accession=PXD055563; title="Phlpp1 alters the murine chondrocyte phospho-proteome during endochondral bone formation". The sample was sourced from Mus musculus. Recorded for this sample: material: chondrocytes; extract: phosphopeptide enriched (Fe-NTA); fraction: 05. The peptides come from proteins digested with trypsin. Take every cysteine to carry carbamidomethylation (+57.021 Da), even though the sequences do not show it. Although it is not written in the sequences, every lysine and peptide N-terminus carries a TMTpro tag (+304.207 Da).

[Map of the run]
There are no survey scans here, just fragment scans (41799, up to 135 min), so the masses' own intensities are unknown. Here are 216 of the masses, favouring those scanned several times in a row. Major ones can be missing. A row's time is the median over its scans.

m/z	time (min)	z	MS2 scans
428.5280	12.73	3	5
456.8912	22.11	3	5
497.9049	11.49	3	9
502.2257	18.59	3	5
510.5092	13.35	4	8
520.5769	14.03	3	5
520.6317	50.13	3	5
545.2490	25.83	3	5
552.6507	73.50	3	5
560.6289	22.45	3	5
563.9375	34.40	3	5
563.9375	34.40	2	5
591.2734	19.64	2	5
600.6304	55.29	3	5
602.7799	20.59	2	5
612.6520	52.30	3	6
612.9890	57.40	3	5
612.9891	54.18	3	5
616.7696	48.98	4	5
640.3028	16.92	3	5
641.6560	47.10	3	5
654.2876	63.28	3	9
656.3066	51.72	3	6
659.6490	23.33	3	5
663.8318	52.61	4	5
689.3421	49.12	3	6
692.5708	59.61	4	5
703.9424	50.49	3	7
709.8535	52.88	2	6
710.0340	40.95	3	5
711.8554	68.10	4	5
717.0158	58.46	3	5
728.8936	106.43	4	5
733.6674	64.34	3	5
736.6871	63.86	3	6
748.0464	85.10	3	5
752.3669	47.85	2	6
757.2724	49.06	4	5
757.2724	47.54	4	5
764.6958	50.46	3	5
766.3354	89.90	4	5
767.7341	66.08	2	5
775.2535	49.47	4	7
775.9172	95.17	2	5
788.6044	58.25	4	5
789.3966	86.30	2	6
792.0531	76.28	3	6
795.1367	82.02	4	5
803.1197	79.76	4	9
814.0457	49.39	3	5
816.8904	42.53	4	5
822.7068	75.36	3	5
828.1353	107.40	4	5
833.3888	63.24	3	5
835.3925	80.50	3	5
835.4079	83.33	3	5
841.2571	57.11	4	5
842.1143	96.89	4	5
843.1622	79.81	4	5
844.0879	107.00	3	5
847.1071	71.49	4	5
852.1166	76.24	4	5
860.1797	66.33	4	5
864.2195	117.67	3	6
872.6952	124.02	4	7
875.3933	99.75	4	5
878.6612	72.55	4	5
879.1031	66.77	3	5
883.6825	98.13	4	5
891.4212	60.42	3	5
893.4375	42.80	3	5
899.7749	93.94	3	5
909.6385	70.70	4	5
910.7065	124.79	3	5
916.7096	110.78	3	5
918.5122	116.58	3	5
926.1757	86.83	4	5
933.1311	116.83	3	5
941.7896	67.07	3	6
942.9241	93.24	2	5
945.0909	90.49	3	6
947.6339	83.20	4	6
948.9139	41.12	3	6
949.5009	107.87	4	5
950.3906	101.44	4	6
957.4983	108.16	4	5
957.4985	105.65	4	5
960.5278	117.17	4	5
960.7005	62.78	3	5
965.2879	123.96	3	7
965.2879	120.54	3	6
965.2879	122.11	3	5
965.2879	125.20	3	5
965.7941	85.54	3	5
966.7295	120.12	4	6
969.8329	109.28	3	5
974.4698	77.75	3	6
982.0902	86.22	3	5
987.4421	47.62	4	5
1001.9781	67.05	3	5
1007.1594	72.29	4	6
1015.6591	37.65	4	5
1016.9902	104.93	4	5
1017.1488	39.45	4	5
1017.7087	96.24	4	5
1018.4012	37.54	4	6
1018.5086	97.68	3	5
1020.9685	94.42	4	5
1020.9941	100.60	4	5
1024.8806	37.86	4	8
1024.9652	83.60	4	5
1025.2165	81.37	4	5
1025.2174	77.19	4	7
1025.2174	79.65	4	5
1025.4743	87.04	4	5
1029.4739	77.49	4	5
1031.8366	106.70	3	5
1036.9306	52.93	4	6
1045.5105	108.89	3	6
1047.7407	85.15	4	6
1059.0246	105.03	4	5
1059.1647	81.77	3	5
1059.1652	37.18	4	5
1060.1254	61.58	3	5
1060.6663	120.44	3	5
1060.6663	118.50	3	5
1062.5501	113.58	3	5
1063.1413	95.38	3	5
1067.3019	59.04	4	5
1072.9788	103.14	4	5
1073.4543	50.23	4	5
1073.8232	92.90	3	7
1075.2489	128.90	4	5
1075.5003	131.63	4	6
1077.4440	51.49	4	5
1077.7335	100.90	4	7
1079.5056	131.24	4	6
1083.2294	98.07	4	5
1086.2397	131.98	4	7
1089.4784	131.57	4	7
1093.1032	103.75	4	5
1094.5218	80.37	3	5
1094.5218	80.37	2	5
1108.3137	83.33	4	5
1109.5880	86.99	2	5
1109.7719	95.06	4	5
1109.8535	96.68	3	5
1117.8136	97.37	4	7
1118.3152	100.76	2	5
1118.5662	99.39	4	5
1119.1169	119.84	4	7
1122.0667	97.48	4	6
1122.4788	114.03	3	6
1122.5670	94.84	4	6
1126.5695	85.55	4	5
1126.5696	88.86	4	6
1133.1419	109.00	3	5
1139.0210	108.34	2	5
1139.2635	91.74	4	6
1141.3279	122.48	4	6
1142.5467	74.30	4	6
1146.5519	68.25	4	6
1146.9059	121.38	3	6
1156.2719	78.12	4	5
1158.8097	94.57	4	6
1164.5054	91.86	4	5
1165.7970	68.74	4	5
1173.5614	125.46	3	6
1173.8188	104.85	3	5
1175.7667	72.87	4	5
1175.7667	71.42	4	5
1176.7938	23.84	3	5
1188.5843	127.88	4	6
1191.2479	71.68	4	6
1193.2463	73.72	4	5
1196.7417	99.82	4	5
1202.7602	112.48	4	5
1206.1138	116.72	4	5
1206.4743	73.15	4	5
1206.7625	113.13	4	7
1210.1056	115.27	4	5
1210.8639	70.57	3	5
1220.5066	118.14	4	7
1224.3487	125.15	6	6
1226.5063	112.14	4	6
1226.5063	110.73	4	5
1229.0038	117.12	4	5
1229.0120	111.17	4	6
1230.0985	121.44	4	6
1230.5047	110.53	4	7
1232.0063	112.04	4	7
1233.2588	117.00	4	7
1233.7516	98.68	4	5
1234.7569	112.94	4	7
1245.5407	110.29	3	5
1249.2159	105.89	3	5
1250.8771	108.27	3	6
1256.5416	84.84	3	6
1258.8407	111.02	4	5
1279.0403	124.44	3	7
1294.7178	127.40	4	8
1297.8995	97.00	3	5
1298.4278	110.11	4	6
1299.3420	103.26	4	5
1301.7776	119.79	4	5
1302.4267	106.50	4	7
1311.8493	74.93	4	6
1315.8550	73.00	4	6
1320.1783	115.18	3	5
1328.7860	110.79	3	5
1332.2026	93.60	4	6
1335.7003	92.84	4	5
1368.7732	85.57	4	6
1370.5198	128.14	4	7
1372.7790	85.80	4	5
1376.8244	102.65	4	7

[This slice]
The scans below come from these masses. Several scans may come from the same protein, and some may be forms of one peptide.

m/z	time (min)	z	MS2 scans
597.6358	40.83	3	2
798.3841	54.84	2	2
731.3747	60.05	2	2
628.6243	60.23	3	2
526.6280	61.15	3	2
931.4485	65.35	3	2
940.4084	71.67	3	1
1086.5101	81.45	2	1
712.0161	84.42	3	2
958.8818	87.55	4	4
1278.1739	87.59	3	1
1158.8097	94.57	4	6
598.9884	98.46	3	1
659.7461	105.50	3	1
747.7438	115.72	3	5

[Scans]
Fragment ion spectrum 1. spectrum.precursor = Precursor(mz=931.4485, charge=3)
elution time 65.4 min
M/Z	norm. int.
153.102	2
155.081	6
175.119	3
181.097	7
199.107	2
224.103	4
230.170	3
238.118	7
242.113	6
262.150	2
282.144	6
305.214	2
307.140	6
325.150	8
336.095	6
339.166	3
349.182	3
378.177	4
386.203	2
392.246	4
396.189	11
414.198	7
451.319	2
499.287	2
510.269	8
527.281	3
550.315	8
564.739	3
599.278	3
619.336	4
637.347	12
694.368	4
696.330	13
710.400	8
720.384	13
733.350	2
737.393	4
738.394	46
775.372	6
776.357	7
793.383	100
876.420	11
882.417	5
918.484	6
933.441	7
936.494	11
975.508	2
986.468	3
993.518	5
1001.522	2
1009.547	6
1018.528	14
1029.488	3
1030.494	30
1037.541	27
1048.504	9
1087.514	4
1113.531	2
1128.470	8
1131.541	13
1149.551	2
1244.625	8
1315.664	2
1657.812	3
Putative IDs:
- SGTSTPTTPGSTAITPGT[Phospho]PPSYSSR - confident, 99%
From: Microtubule-associated protein 2 (Map2, P20357)
Peak annotations: 155.081 is int PG, 175.119 is y1, 181.097 is int TP-H2O, 199.107 is int TP, 224.103 is int PGS-H2O, 242.113 is int PGS, 262.150 is y2, 282.144 is int PPS, 305.214 is cleaved tag, 336.095 is int PGT[Phospho], 349.182 is y3, 392.246 is b1, 414.198 is int PGSTA, 527.281 is int PGSTAI, 550.315 is b3, 564.739 is y10^2+, 599.278 is y5, 619.336 is b4-H2O, 637.347 is b4, 696.330 is y6, 710.400 is a5, 720.384 is b5-H2O, 738.394 is b5, 775.372 is y7-H2O, 776.357 is y7-NH3, 793.383 is y7, 876.420 is y8-H3PO4, 918.484 is b7-H2O, 933.441 is y9-H3PO4, 936.494 is b7, 1009.547 is a8, 1030.494 is y10-H3PO4, 1037.541 is b8, 1128.470 is y10, 1131.541 is y11-H3PO4, 1244.625 is y12-H3PO4, 1315.664 is y13-H3PO4, 1657.812 is y17-H3PO4

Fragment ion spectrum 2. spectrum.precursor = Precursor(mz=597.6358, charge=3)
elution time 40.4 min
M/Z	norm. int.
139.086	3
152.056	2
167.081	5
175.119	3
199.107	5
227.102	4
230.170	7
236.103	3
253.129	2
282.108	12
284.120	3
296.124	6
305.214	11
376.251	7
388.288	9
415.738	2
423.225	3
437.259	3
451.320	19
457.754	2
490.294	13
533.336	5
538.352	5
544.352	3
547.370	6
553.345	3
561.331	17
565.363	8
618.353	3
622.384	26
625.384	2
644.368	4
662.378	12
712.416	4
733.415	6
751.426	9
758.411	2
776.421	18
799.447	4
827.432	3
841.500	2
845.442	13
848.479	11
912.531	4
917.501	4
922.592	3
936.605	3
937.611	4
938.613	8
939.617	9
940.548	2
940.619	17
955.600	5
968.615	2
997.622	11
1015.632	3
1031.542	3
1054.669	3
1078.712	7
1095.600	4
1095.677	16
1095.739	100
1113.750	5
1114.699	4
Putative IDs:
- ANATNS[Phospho]PEGNK - confident, 99%
From: Zinc finger protein 800 (Znf800, Q0VEE6)
Peak annotations: 305.214 is cleaved tag, 376.251 is b1, 415.738 is y5-H2O^2+, 451.320 is y1, 490.294 is b2, 533.336 is a3, 561.331 is b3, 565.363 is y2, 622.384 is y3, 644.368 is b4-H2O, 662.378 is b4, 733.415 is y4-H2O, 751.426 is y4, 758.411 is b5-H2O, 776.421 is b5, 845.442 is b6-H3PO4, 848.479 is y5, 917.501 is y6-H3PO4, 1031.542 is y7-H3PO4

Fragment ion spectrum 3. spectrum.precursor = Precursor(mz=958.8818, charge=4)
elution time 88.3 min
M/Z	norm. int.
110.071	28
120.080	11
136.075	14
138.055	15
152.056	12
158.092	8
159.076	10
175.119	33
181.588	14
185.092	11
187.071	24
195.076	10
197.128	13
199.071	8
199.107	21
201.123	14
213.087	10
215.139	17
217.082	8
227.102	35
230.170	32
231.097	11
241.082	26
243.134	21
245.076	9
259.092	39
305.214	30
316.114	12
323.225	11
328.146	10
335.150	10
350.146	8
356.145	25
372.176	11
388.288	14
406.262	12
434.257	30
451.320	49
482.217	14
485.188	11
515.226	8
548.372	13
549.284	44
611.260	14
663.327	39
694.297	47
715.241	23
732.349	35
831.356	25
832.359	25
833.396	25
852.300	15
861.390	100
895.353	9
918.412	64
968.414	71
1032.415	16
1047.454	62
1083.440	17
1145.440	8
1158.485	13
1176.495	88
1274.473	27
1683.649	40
Putative IDs:
- EDNS[Phospho]EGEEILEEVGGDPEEEDDHHM[Oxidation]EFCR - confident, 99%
From: Chromodomain-helicase-DNA-binding protein 4 (Chd4, Q6PDQ2)
Peak annotations: 110.071 is imm(H), 120.080 is imm(F), 158.092 is y1-NH3, 159.076 is int EG-CO, 175.119 is y1, 185.092 is int DP-CO, 187.071 is int EG, 199.107 is int PE-CO, 213.087 is int DP, 215.139 is int EI-CO, 217.082 is int ED-CO, 227.102 is int PE, 231.097 is int EE-CO, 241.082 is int EE-H2O, 243.134 is int EI, 245.076 is int ED, 259.092 is int EE, 305.214 is cleaved tag, 316.114 is int EGE, 335.150 is y2, 356.145 is int PEE, 372.176 is int EEI, 406.262 is a1, 434.257 is b1, 482.217 is y3, 485.188 is int PEEE, 549.284 is b2, 611.260 is y4, 663.327 is b3, 694.297 is y5-CH4SO, 715.241 is int PEEEDD, 732.349 is b4-H3PO4, 831.356 is y6-CH4SO, 832.359 is y6-CH4SO 13C, 861.390 is b5-H3PO4, 895.353 is y6, 918.412 is b6-H3PO4, 968.414 is y7-CH4SO, 1032.415 is y7, 1047.454 is b7-H3PO4, 1083.440 is y8-CH4SO, 1145.440 is b7, 1176.495 is b8-H3PO4, 1274.473 is b8

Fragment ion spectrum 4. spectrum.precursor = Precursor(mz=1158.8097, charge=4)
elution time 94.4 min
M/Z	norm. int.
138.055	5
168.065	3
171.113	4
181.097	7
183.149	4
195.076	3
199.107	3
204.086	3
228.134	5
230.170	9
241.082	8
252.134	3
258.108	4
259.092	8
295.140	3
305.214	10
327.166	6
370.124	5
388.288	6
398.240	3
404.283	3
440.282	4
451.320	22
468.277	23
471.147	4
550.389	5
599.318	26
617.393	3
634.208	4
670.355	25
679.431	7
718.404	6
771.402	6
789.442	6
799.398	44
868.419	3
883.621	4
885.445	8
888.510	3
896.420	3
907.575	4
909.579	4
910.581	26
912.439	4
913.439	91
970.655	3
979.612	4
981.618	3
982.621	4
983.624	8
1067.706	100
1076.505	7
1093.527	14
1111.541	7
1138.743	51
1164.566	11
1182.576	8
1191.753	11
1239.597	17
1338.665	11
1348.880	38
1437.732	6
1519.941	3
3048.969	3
Putative IDs:
- YMAENPTAGVVQEEEEDNLEY[Phospho]DSDGNPIAPSKK - tentative, 50%
- YMAENPTAGVVQEEEEDNLEYDS[Phospho]DGNPIAPSKK - tentative, 45%
From: ATP-dependent RNA helicase DDX42 (Ddx42, Q810A7)
Peak annotations for the leading candidate: 171.113 is int PT-CO, 181.097 is int PT-H2O, 199.107 is int PT, 228.134 is int VQ, 241.082 is int EE-H2O, 258.108 is int QE, 259.092 is int EE, 305.214 is cleaved tag, 327.166 is int PTAG, 440.282 is a1, 451.320 is y1, 468.277 is b1, 599.318 is b2, 617.393 is int PSK, 670.355 is b3, 771.402 is a4, 799.398 is b4, 883.621 is y2, 885.445 is a5, 896.420 is b5-NH3, 913.439 is b5, 970.655 is y3, 1067.706 is y4, 1093.527 is b7-H2O, 1111.541 is b7, 1138.743 is y5, 1164.566 is b8-H2O, 1182.576 is b8, 1239.597 is b9, 1338.665 is b10, 1348.880 is y7, 1437.732 is b11, 1519.941 is y9

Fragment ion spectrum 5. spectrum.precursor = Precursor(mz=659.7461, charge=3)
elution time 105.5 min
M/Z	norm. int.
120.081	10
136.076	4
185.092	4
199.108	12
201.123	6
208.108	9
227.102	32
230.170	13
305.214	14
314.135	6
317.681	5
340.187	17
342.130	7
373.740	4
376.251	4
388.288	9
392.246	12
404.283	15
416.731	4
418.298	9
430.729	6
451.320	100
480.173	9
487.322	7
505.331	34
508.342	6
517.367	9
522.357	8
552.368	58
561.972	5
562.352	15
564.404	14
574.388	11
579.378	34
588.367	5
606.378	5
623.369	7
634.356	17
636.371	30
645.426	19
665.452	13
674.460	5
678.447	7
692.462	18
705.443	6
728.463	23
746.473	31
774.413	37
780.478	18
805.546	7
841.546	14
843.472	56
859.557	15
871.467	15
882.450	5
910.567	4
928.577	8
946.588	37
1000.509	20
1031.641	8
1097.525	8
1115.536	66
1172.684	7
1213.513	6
Putative IDs:
- VLGATLSPELIQK - confident, 99%
From: Puromycin-sensitive aminopeptidase (Npepps, Q11011)
Peak annotations: 305.214 is cleaved tag, 314.135 is int SPE, 340.187 is int PEL, 404.283 is b1, 451.320 is y1, 517.367 is b2, 562.352 is y2-NH3, 574.388 is b3, 579.378 is y2, 645.426 is b4, 692.462 is y3, 728.463 is b5-H2O, 746.473 is b5, 805.546 is y4, 841.546 is b6-H2O, 859.557 is b6, 928.577 is b7-H2O, 946.588 is b7, 1031.641 is y6, 1172.684 is b9

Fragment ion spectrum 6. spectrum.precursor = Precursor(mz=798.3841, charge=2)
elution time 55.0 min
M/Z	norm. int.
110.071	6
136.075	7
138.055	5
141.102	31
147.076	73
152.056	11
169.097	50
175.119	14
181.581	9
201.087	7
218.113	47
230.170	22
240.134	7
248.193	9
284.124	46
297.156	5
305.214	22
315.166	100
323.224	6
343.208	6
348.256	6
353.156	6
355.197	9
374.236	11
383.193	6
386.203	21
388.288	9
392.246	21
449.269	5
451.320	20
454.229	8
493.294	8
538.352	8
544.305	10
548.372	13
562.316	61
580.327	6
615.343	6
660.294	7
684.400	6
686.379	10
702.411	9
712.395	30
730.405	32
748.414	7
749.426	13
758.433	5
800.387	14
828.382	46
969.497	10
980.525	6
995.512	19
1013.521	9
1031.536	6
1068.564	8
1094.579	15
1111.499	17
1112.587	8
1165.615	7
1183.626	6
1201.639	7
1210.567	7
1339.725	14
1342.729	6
Putative IDs:
- STS[Phospho]PAPADVAPAQ - confident, 99%
From: Ras GTPase-activating protein-binding protein 1 (G3bp1, P97855)
Peak annotations: 141.102 is int PA-CO, 147.076 is y1, 169.097 is int PA, 201.087 is y2-NH3, 218.113 is y2, 240.134 is int APA, 284.124 is int PAD, 297.156 is y3-H2O, 305.214 is cleaved tag, 315.166 is y3, 383.193 is int PADV, 386.203 is y4, 392.246 is b1, 454.229 is int PADVA, 493.294 is b2, 562.316 is b3-H3PO4, 660.294 is b3, 730.405 is b5-H3PO4, 800.387 is a5, 828.382 is b5, 1013.521 is b8-H3PO4, 1111.499 is b8, 1112.587 is b9-H3PO4, 1183.626 is b10-H3PO4, 1210.567 is b9

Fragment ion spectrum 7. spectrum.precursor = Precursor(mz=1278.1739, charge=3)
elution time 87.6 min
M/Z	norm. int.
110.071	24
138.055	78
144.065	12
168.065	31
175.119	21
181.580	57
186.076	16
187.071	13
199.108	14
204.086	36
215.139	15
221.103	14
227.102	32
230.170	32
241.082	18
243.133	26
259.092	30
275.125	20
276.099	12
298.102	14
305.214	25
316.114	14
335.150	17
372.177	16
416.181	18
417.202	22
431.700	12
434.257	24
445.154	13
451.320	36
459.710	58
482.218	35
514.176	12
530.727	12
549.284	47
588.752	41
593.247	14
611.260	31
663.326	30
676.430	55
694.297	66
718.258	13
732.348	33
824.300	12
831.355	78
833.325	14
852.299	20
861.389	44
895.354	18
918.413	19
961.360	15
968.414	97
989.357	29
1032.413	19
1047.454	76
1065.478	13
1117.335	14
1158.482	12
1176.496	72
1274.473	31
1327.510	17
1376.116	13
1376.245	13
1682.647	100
The same neutral mass as scan 3, in a different charge state. Shared peaks include scan 3's b3, b8, y1, y2, y3, y4, y6 and y7.
Putative IDs:
- EDNS[Phospho]EGEEILEEVGGDPEEEDDHHM[Oxidation]EFCR - confident, 99%
From: Chromodomain-helicase-DNA-binding protein 4 (Chd4, Q6PDQ2)
Peak annotations: 110.071 is imm(H), 175.119 is y1, 298.102 is int EGE-H2O, 305.214 is cleaved tag, 316.114 is int EGE, 335.150 is y2, 372.177 is int EEI, 434.257 is b1, 445.154 is int EGEE, 482.218 is y3, 549.284 is b2, 593.247 is y4-H2O, 611.260 is y4, 663.326 is b3, 694.297 is y5-CH4SO, 732.348 is b4-H3PO4, 831.355 is y6-CH4SO, 861.389 is b5-H3PO4, 895.354 is y6, 918.413 is b6-H3PO4, 968.414 is y7-CH4SO, 1032.413 is y7, 1047.454 is b7-H3PO4, 1176.496 is b8-H3PO4, 1274.473 is b8, 1327.510 is y10-CH4SO, 1682.647 is y13-CH4SO

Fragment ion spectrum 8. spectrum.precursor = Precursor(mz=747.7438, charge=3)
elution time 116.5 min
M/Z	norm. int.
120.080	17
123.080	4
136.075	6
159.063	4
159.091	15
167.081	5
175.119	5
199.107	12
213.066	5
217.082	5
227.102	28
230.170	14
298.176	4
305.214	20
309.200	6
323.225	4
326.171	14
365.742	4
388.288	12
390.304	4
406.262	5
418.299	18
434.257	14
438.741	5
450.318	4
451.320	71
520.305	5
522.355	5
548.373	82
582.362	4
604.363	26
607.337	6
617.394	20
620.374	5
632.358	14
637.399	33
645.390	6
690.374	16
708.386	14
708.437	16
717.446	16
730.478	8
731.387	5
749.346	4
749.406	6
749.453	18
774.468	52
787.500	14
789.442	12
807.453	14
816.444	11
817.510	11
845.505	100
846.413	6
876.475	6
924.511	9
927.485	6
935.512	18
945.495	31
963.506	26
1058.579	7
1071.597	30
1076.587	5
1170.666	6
Putative IDs:
- IGELGAPEVWGLS[Phospho]PK - confident, 99%
From: NF-kappa-B-activating protein (Nkap, Q9D0F4) (or a close relative)
Peak annotations: 159.091 is imm(W), 199.107 is int PE-CO, 227.102 is int PE, 305.214 is cleaved tag, 309.200 is y3-H3PO4^2+, 326.171 is int PEV, 365.742 is y4-H3PO4^2+, 390.304 is a1, 418.299 is b1, 451.320 is y1, 548.373 is y2, 604.363 is b3, 617.394 is y3-H3PO4, 717.446 is b4, 730.478 is y4-H3PO4, 774.468 is b5, 787.500 is y5-H3PO4, 817.510 is a6, 845.505 is b6, 1071.597 is b8, 1170.666 is b9

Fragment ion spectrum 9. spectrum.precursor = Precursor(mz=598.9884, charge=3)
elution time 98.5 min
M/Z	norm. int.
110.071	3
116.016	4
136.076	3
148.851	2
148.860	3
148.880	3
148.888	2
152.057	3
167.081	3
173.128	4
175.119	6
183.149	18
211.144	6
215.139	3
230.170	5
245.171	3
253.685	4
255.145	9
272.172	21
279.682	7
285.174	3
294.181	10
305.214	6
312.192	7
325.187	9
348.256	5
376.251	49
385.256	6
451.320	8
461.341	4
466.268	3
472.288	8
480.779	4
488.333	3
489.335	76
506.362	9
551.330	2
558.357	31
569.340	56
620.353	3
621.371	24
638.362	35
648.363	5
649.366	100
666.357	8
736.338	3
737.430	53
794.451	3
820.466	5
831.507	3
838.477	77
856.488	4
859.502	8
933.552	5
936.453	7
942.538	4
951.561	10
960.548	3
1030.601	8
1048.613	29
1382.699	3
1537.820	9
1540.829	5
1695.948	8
Putative IDs:
- ALCPLTVS[Phospho]PSLPR - confident, 99%
From: Immunoglobulin superfamily DCC subclass member 4 (Igdcc4, Q9EQS9)
Peak annotations: 175.119 is y1, 183.149 is int PL-CO, 211.144 is int PL, 215.139 is int LT, 255.145 is y2-NH3, 272.172 is y2, 285.174 is y5^2+, 294.181 is int PLT-H2O, 305.214 is cleaved tag, 312.192 is int PLT, 348.256 is a1, 376.251 is b1, 385.256 is y3, 461.341 is a2, 472.288 is y4, 489.335 is b2, 551.330 is y5-H2O, 569.340 is y5, 621.371 is a3, 638.362 is y6-H3PO4, 649.366 is b3, 736.338 is y6, 737.430 is y7-H3PO4, 831.507 is a5, 838.477 is y8-H3PO4, 859.502 is b5, 936.453 is y8, 942.538 is b6-H2O, 951.561 is y9-H3PO4, 960.548 is b6, 1048.613 is y10-H3PO4

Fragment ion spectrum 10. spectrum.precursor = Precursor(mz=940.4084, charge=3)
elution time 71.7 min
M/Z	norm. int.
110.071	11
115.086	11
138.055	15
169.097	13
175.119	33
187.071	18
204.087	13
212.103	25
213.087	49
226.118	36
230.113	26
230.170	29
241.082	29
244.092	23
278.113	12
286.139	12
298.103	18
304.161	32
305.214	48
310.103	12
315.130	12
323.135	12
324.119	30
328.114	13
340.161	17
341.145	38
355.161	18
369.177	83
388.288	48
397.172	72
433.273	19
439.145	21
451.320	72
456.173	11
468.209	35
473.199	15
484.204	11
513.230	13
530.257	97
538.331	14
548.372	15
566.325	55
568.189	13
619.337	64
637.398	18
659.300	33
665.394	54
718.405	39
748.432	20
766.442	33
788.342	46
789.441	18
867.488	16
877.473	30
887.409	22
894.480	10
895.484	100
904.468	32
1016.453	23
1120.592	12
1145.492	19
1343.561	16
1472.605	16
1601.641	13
Putative IDs:
- GGFVTEPQEES[Phospho]EEEVEEPEER - confident, 99%
From: Ras GTPase-activating protein-binding protein 1 (G3bp1, P97855)
Peak annotations: 175.119 is y1, 304.161 is y2, 305.214 is cleaved tag, 355.161 is int EPQ, 484.204 is int EPQE, 513.230 is y4-NH3, 530.257 is y4, 538.331 is a3, 566.325 is b3, 637.398 is a4, 659.300 is y5, 665.394 is b4, 748.432 is b5-H2O, 766.442 is b5, 788.342 is y6, 867.488 is a6, 877.473 is b6-H2O, 887.409 is y7, 895.484 is b6, 1016.453 is y8, 1120.592 is b8, 1145.492 is y9, 1343.561 is y11-H3PO4, 1472.605 is y12-H3PO4, 1601.641 is y13-H3PO4

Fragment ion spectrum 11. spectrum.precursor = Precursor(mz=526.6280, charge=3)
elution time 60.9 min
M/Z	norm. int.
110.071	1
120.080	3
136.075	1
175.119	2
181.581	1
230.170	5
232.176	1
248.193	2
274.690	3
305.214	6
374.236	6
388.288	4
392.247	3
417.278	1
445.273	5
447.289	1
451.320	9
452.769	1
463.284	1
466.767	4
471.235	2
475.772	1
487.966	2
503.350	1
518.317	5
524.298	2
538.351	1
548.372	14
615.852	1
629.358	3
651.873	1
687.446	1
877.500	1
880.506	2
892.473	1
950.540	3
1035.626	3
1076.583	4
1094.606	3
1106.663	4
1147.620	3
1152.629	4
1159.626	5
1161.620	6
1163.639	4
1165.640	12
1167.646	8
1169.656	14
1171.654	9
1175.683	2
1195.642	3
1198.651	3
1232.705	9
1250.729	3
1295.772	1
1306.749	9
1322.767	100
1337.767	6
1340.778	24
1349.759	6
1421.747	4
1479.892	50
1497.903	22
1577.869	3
Putative IDs:
- S[Phospho]APSFRPK - fairly confident, 85%
- SAPS[Phospho]FRPK - doubtful, 5%
From: Disks large homolog 5 (Dlg5, E9Q9R9)
Peak annotations for the leading candidate: 120.080 is imm(F), 274.690 is y2^2+, 305.214 is cleaved tag, 445.273 is b2-H3PO4, 451.320 is y1, 466.767 is b6-H3PO4^2+, 518.317 is y6^2+, 548.372 is y2, 629.358 is b4-H3PO4, 687.446 is y3-NH3, 1035.626 is y6, 1106.663 is y7, 1577.869 is prec

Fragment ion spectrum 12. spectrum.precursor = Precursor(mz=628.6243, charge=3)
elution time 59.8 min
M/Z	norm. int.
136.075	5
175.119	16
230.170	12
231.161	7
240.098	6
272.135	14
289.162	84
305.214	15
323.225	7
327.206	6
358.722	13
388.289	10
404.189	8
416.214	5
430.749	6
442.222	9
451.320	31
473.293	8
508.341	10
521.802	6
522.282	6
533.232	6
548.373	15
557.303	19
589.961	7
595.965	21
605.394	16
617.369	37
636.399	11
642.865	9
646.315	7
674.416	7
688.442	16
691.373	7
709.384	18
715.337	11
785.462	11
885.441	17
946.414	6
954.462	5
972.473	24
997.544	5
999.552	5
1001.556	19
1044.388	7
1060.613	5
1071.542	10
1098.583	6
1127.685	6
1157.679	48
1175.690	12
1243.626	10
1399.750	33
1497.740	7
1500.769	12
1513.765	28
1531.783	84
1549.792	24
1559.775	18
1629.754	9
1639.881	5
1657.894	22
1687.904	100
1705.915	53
Putative IDs:
- RSS[Phospho]VSGIS[Phospho]LEDNR - tentative, 55%
- RS[Phospho]SVSGIS[Phospho]LEDNR - doubtful, 30%
- RSS[Phospho]VS[Phospho]GISLEDNR - doubtful, 5%
From: PDZ and LIM domain protein 4 (Pdlim4, P70271)
Peak annotations for the leading candidate: 175.119 is y1, 231.161 is b1^2+, 272.135 is y2-NH3, 289.162 is y2, 305.214 is cleaved tag, 358.722 is b4-H3PO4^2+, 404.189 is y3, 430.749 is b6-H3PO4^2+, 442.222 is b5-H2O^2+, 533.232 is y4, 595.965 is prec-H3PO4^3+, 617.369 is b3-H3PO4, 646.315 is y5, 885.441 is y8-H3PO4, 972.473 is y9-H3PO4, 1071.542 is b7

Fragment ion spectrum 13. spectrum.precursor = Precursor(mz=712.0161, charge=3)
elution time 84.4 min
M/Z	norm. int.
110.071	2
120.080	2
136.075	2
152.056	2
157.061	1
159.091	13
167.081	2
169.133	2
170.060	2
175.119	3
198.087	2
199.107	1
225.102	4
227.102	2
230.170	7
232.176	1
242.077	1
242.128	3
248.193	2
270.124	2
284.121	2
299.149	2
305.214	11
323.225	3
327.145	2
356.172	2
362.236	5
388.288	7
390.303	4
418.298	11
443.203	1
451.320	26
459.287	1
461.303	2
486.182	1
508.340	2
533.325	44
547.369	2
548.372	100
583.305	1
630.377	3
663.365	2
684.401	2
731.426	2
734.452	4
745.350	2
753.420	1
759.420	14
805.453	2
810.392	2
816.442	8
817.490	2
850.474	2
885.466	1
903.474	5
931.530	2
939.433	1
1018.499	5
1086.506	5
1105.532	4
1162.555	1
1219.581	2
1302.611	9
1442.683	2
Putative IDs:
- IDPEGSN[Deamidated]S[Phospho]GGTWPK - fairly confident, 85%
From: Disks large homolog 5 (Dlg5, E9Q9R9)
Peak annotations: 159.091 is imm(W), 199.107 is int PE-CO, 227.102 is int PE, 305.214 is cleaved tag, 390.303 is a1, 418.298 is b1, 451.320 is y1, 486.182 is int PEGSN[Deamidated], 533.325 is b2, 548.372 is y2, 630.377 is b3, 731.426 is a4, 734.452 is y3, 759.420 is b4, 816.442 is b5, 817.490 is y4-H2O, 885.466 is b6-H2O, 903.474 is b6, 931.530 is y6-H2O, 1018.499 is b7, 1302.611 is b11-H3PO4

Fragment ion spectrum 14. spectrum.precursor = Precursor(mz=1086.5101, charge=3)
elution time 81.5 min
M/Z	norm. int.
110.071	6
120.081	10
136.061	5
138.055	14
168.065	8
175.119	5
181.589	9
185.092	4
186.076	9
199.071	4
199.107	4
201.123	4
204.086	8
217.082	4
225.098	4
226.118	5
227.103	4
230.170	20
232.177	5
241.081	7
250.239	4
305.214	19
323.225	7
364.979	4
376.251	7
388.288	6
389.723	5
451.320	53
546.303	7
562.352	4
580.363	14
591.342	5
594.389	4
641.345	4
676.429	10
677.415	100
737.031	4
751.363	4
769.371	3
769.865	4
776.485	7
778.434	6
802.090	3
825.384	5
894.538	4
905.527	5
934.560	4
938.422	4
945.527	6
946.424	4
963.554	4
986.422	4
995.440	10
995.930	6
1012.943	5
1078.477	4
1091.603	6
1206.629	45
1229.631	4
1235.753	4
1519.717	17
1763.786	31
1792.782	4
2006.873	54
Putative IDs:
- SRTEALEDS[Phospho]EDEDQDFVEVPEK at M+2 - confident, 99%
From: UV-stimulated scaffold protein A (Uvssa, Q9D479)
Peak annotations: 120.081 is imm(F), 199.107 is int PE-CO, 227.103 is int PE, 305.214 is cleaved tag, 389.723 is b4^2+, 451.320 is y1, 546.303 is b7^2+, 562.352 is y2-H2O, 580.363 is y2, 677.415 is y3, 776.485 is y4, 778.434 is b4, 905.527 is y5, 945.527 is b6-NH3, 946.424 is b14-H3PO4^2+, 1091.603 is b7, 1206.629 is b8, 1519.717 is b11-H3PO4, 1763.786 is b13-H3PO4, 2006.873 is b15-H3PO4

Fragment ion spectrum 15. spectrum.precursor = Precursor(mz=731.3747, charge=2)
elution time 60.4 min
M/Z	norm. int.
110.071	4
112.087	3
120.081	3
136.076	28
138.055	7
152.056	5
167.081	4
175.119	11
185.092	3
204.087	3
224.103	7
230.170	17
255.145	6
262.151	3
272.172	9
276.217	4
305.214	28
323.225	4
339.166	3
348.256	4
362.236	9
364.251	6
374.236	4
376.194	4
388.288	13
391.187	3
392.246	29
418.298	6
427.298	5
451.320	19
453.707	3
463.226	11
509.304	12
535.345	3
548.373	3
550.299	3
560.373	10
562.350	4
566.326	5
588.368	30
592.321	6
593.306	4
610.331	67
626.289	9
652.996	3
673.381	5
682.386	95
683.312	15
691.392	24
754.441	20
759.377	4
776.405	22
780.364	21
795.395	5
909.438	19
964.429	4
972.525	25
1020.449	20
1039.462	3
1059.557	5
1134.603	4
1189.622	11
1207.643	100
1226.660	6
Putative IDs:
- SPVPS[Phospho]PPGSPR - confident, 99%
From: Heat shock 70 kDa protein 12B (Hspa12b, Q9CZJ2)
Peak annotations: 112.087 is imm(R-NH3), 167.081 is int SP-H2O, 175.119 is y1, 185.092 is int SP, 255.145 is y2-NH3, 272.172 is y2, 305.214 is cleaved tag, 339.166 is int PPGS, 364.251 is a1, 392.246 is b1, 560.373 is a3, 588.368 is b3, 592.321 is y6-H2O, 593.306 is y6-NH3, 610.331 is y6, 682.386 is prec-H3PO4^2+, 754.441 is b5-H3PO4, 776.405 is y8-H3PO4, 972.525 is y10-H3PO4

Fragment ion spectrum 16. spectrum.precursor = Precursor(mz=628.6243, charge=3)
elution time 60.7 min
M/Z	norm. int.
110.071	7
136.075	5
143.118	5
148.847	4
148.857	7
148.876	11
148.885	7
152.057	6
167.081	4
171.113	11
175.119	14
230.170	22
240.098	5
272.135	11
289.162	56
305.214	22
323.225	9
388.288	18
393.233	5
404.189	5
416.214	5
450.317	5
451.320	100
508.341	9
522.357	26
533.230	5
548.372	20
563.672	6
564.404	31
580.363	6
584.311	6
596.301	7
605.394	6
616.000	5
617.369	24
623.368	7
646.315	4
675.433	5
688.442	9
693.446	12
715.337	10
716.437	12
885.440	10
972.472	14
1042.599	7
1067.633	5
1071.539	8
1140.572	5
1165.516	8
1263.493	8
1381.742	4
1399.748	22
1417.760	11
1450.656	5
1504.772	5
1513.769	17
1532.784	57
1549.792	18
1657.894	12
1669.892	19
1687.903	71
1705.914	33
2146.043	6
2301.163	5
Putative IDs:
- RS[Phospho]SVSGIS[Phospho]LEDNR - doubtful, 30%
- RSS[Phospho]VSGIS[Phospho]LEDNR - doubtful, 25%
- RSSVS[Phospho]GIS[Phospho]LEDNR - doubtful, 15%
- RSS[Phospho]VS[Phospho]GISLEDNR - doubtful, 15%
From: PDZ and LIM domain protein 4 (Pdlim4, P70271)
Peak annotations for the leading candidate: 175.119 is y1, 272.135 is y2-NH3, 289.162 is y2, 305.214 is cleaved tag, 404.189 is y3, 533.230 is y4, 617.369 is b3-H3PO4, 646.315 is y5, 716.437 is b4-H3PO4, 885.440 is y8-H3PO4, 972.472 is y9-H3PO4, 1140.572 is b8-H3PO4

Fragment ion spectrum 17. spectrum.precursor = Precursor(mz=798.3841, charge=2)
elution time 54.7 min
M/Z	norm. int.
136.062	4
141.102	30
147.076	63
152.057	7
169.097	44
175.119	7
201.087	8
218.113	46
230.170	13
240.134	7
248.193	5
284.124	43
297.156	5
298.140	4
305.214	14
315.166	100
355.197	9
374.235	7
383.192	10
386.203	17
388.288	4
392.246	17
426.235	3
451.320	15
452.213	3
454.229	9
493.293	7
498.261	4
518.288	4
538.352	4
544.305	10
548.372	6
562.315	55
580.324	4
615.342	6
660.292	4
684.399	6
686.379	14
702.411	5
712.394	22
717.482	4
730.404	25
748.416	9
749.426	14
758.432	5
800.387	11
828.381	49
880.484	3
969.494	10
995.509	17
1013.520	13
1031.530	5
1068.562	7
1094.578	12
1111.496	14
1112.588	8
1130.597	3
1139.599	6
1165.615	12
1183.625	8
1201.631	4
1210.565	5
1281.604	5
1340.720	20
Same precursor as scan 6 and at about the same time. Shared peaks include that scan's b3, b5, b8, b9, y1, y2, y3 and y4.
Putative IDs:
- STS[Phospho]PAPADVAPAQ - confident, 99%
From: Ras GTPase-activating protein-binding protein 1 (G3bp1, P97855)
Peak annotations: 141.102 is int PA-CO, 147.076 is y1, 169.097 is int PA, 201.087 is y2-NH3, 218.113 is y2, 240.134 is int APA, 284.124 is int PAD, 297.156 is y3-H2O, 298.140 is y3-NH3, 305.214 is cleaved tag, 315.166 is y3, 383.192 is int PADV, 386.203 is y4, 392.246 is b1, 452.213 is int PAPAD, 454.229 is int PADVA, 493.293 is b2, 562.315 is b3-H3PO4, 660.292 is b3, 730.404 is b5-H3PO4, 800.387 is a5, 828.381 is b5, 1013.520 is b8-H3PO4, 1111.496 is b8, 1112.588 is b9-H3PO4, 1183.625 is b10-H3PO4, 1210.565 is b9, 1281.604 is b10

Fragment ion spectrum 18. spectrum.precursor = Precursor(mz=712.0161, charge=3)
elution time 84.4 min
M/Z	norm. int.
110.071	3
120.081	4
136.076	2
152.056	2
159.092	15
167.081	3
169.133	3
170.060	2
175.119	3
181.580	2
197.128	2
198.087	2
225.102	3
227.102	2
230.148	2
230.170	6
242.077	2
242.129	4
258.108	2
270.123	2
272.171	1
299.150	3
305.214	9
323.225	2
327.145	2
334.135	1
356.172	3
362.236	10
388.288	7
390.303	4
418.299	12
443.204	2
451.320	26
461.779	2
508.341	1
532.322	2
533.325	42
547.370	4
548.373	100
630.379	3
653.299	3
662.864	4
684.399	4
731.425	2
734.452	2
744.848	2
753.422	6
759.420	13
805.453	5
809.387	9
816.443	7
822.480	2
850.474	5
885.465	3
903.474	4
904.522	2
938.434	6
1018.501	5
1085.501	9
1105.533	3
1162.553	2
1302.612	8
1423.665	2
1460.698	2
The same precursor as scan 13 and at about the same time. A modification may sit on another residue here, which would move the fragments between the two sites. Recurring here: that scan's b3, b4, b5, b6, b7, y1, y2 and y3.
Putative IDs:
- IDPEGSN[Deamidated]SGGT[Phospho]WPK - fairly confident, 85%
From: Disks large homolog 5 (Dlg5, E9Q9R9)
Peak annotations: 159.092 is imm(W), 227.102 is int PE, 305.214 is cleaved tag, 390.303 is a1, 418.299 is b1, 451.320 is y1, 533.325 is b2, 548.373 is y2, 630.379 is b3, 731.425 is a4, 734.452 is y3, 759.420 is b4, 816.443 is b5, 885.465 is b6-H2O, 903.474 is b6, 1018.501 is b7, 1105.533 is b8, 1162.553 is b9, 1302.612 is b11-H3PO4

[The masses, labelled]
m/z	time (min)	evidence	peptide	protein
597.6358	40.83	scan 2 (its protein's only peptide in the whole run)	ANATNS[Phospho]PEGNK	Znf800 (rests on one peptide)
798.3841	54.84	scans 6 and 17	STS[Phospho]PAPADVAPAQ	G3bp1
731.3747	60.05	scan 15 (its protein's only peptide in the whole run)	SPVPS[Phospho]PPGSPR	Hspa12b (rests on one peptide)
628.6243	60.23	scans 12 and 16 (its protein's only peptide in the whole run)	RSS[Phospho]VSGIS[Phospho]LEDNR (site uncertain)	Pdlim4 (rests on one peptide)
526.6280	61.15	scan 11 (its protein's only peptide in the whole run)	S[Phospho]APSFRPK (site uncertain)	Dlg5 (rests on one peptide)
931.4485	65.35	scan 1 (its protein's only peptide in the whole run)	SGTSTPTTPGSTAITPGT[Phospho]PPSYSSR	Map2 (rests on one peptide)
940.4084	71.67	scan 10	GGFVTEPQEES[Phospho]EEEVEEPEER	G3bp1
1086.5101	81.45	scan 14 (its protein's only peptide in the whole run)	SRTEALEDS[Phospho]EDEDQDFVEVPEK at M+2	Uvssa (rests on one peptide)
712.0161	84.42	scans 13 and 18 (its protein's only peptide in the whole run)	IDPEGSN[Deamidated]S[Phospho]GGTWPK	Dlg5 (rests on one peptide)
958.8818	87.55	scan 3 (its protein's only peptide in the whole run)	EDNS[Phospho]EGEEILEEVGGDPEEEDDHHM[Oxidation]EFCR	Chd4 (rests on one peptide)
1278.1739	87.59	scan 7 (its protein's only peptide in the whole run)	EDNS[Phospho]EGEEILEEVGGDPEEEDDHHM[Oxidation]EFCR	Chd4 (rests on one peptide)
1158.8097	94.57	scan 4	YMAENPTAGVVQEEEEDNLEY[Phospho]DSDGNPIAPSKK (site uncertain)	Ddx42
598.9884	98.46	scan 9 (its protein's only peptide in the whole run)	ALCPLTVS[Phospho]PSLPR	Igdcc4 (rests on one peptide)
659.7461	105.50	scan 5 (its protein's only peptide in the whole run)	VLGATLSPELIQK	Npepps (rests on one peptide)
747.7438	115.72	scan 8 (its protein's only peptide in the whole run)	IGELGAPEVWGLS[Phospho]PK	Nkap (or a close relative) (rests on one peptide)

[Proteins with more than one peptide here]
- Scans 6, 10 and 17: 2 peptides of Ras GTPase-activating protein-binding protein 1 (G3bp1, P97855). These scans cover residues 139-159 and 229-241 of its 465 residues.
- Scans 11, 13 and 18: 2 peptides of Disks large homolog 5 (Dlg5, E9Q9R9). These scans cover residues 936-949 and 1115-1122 of its 1921 residues.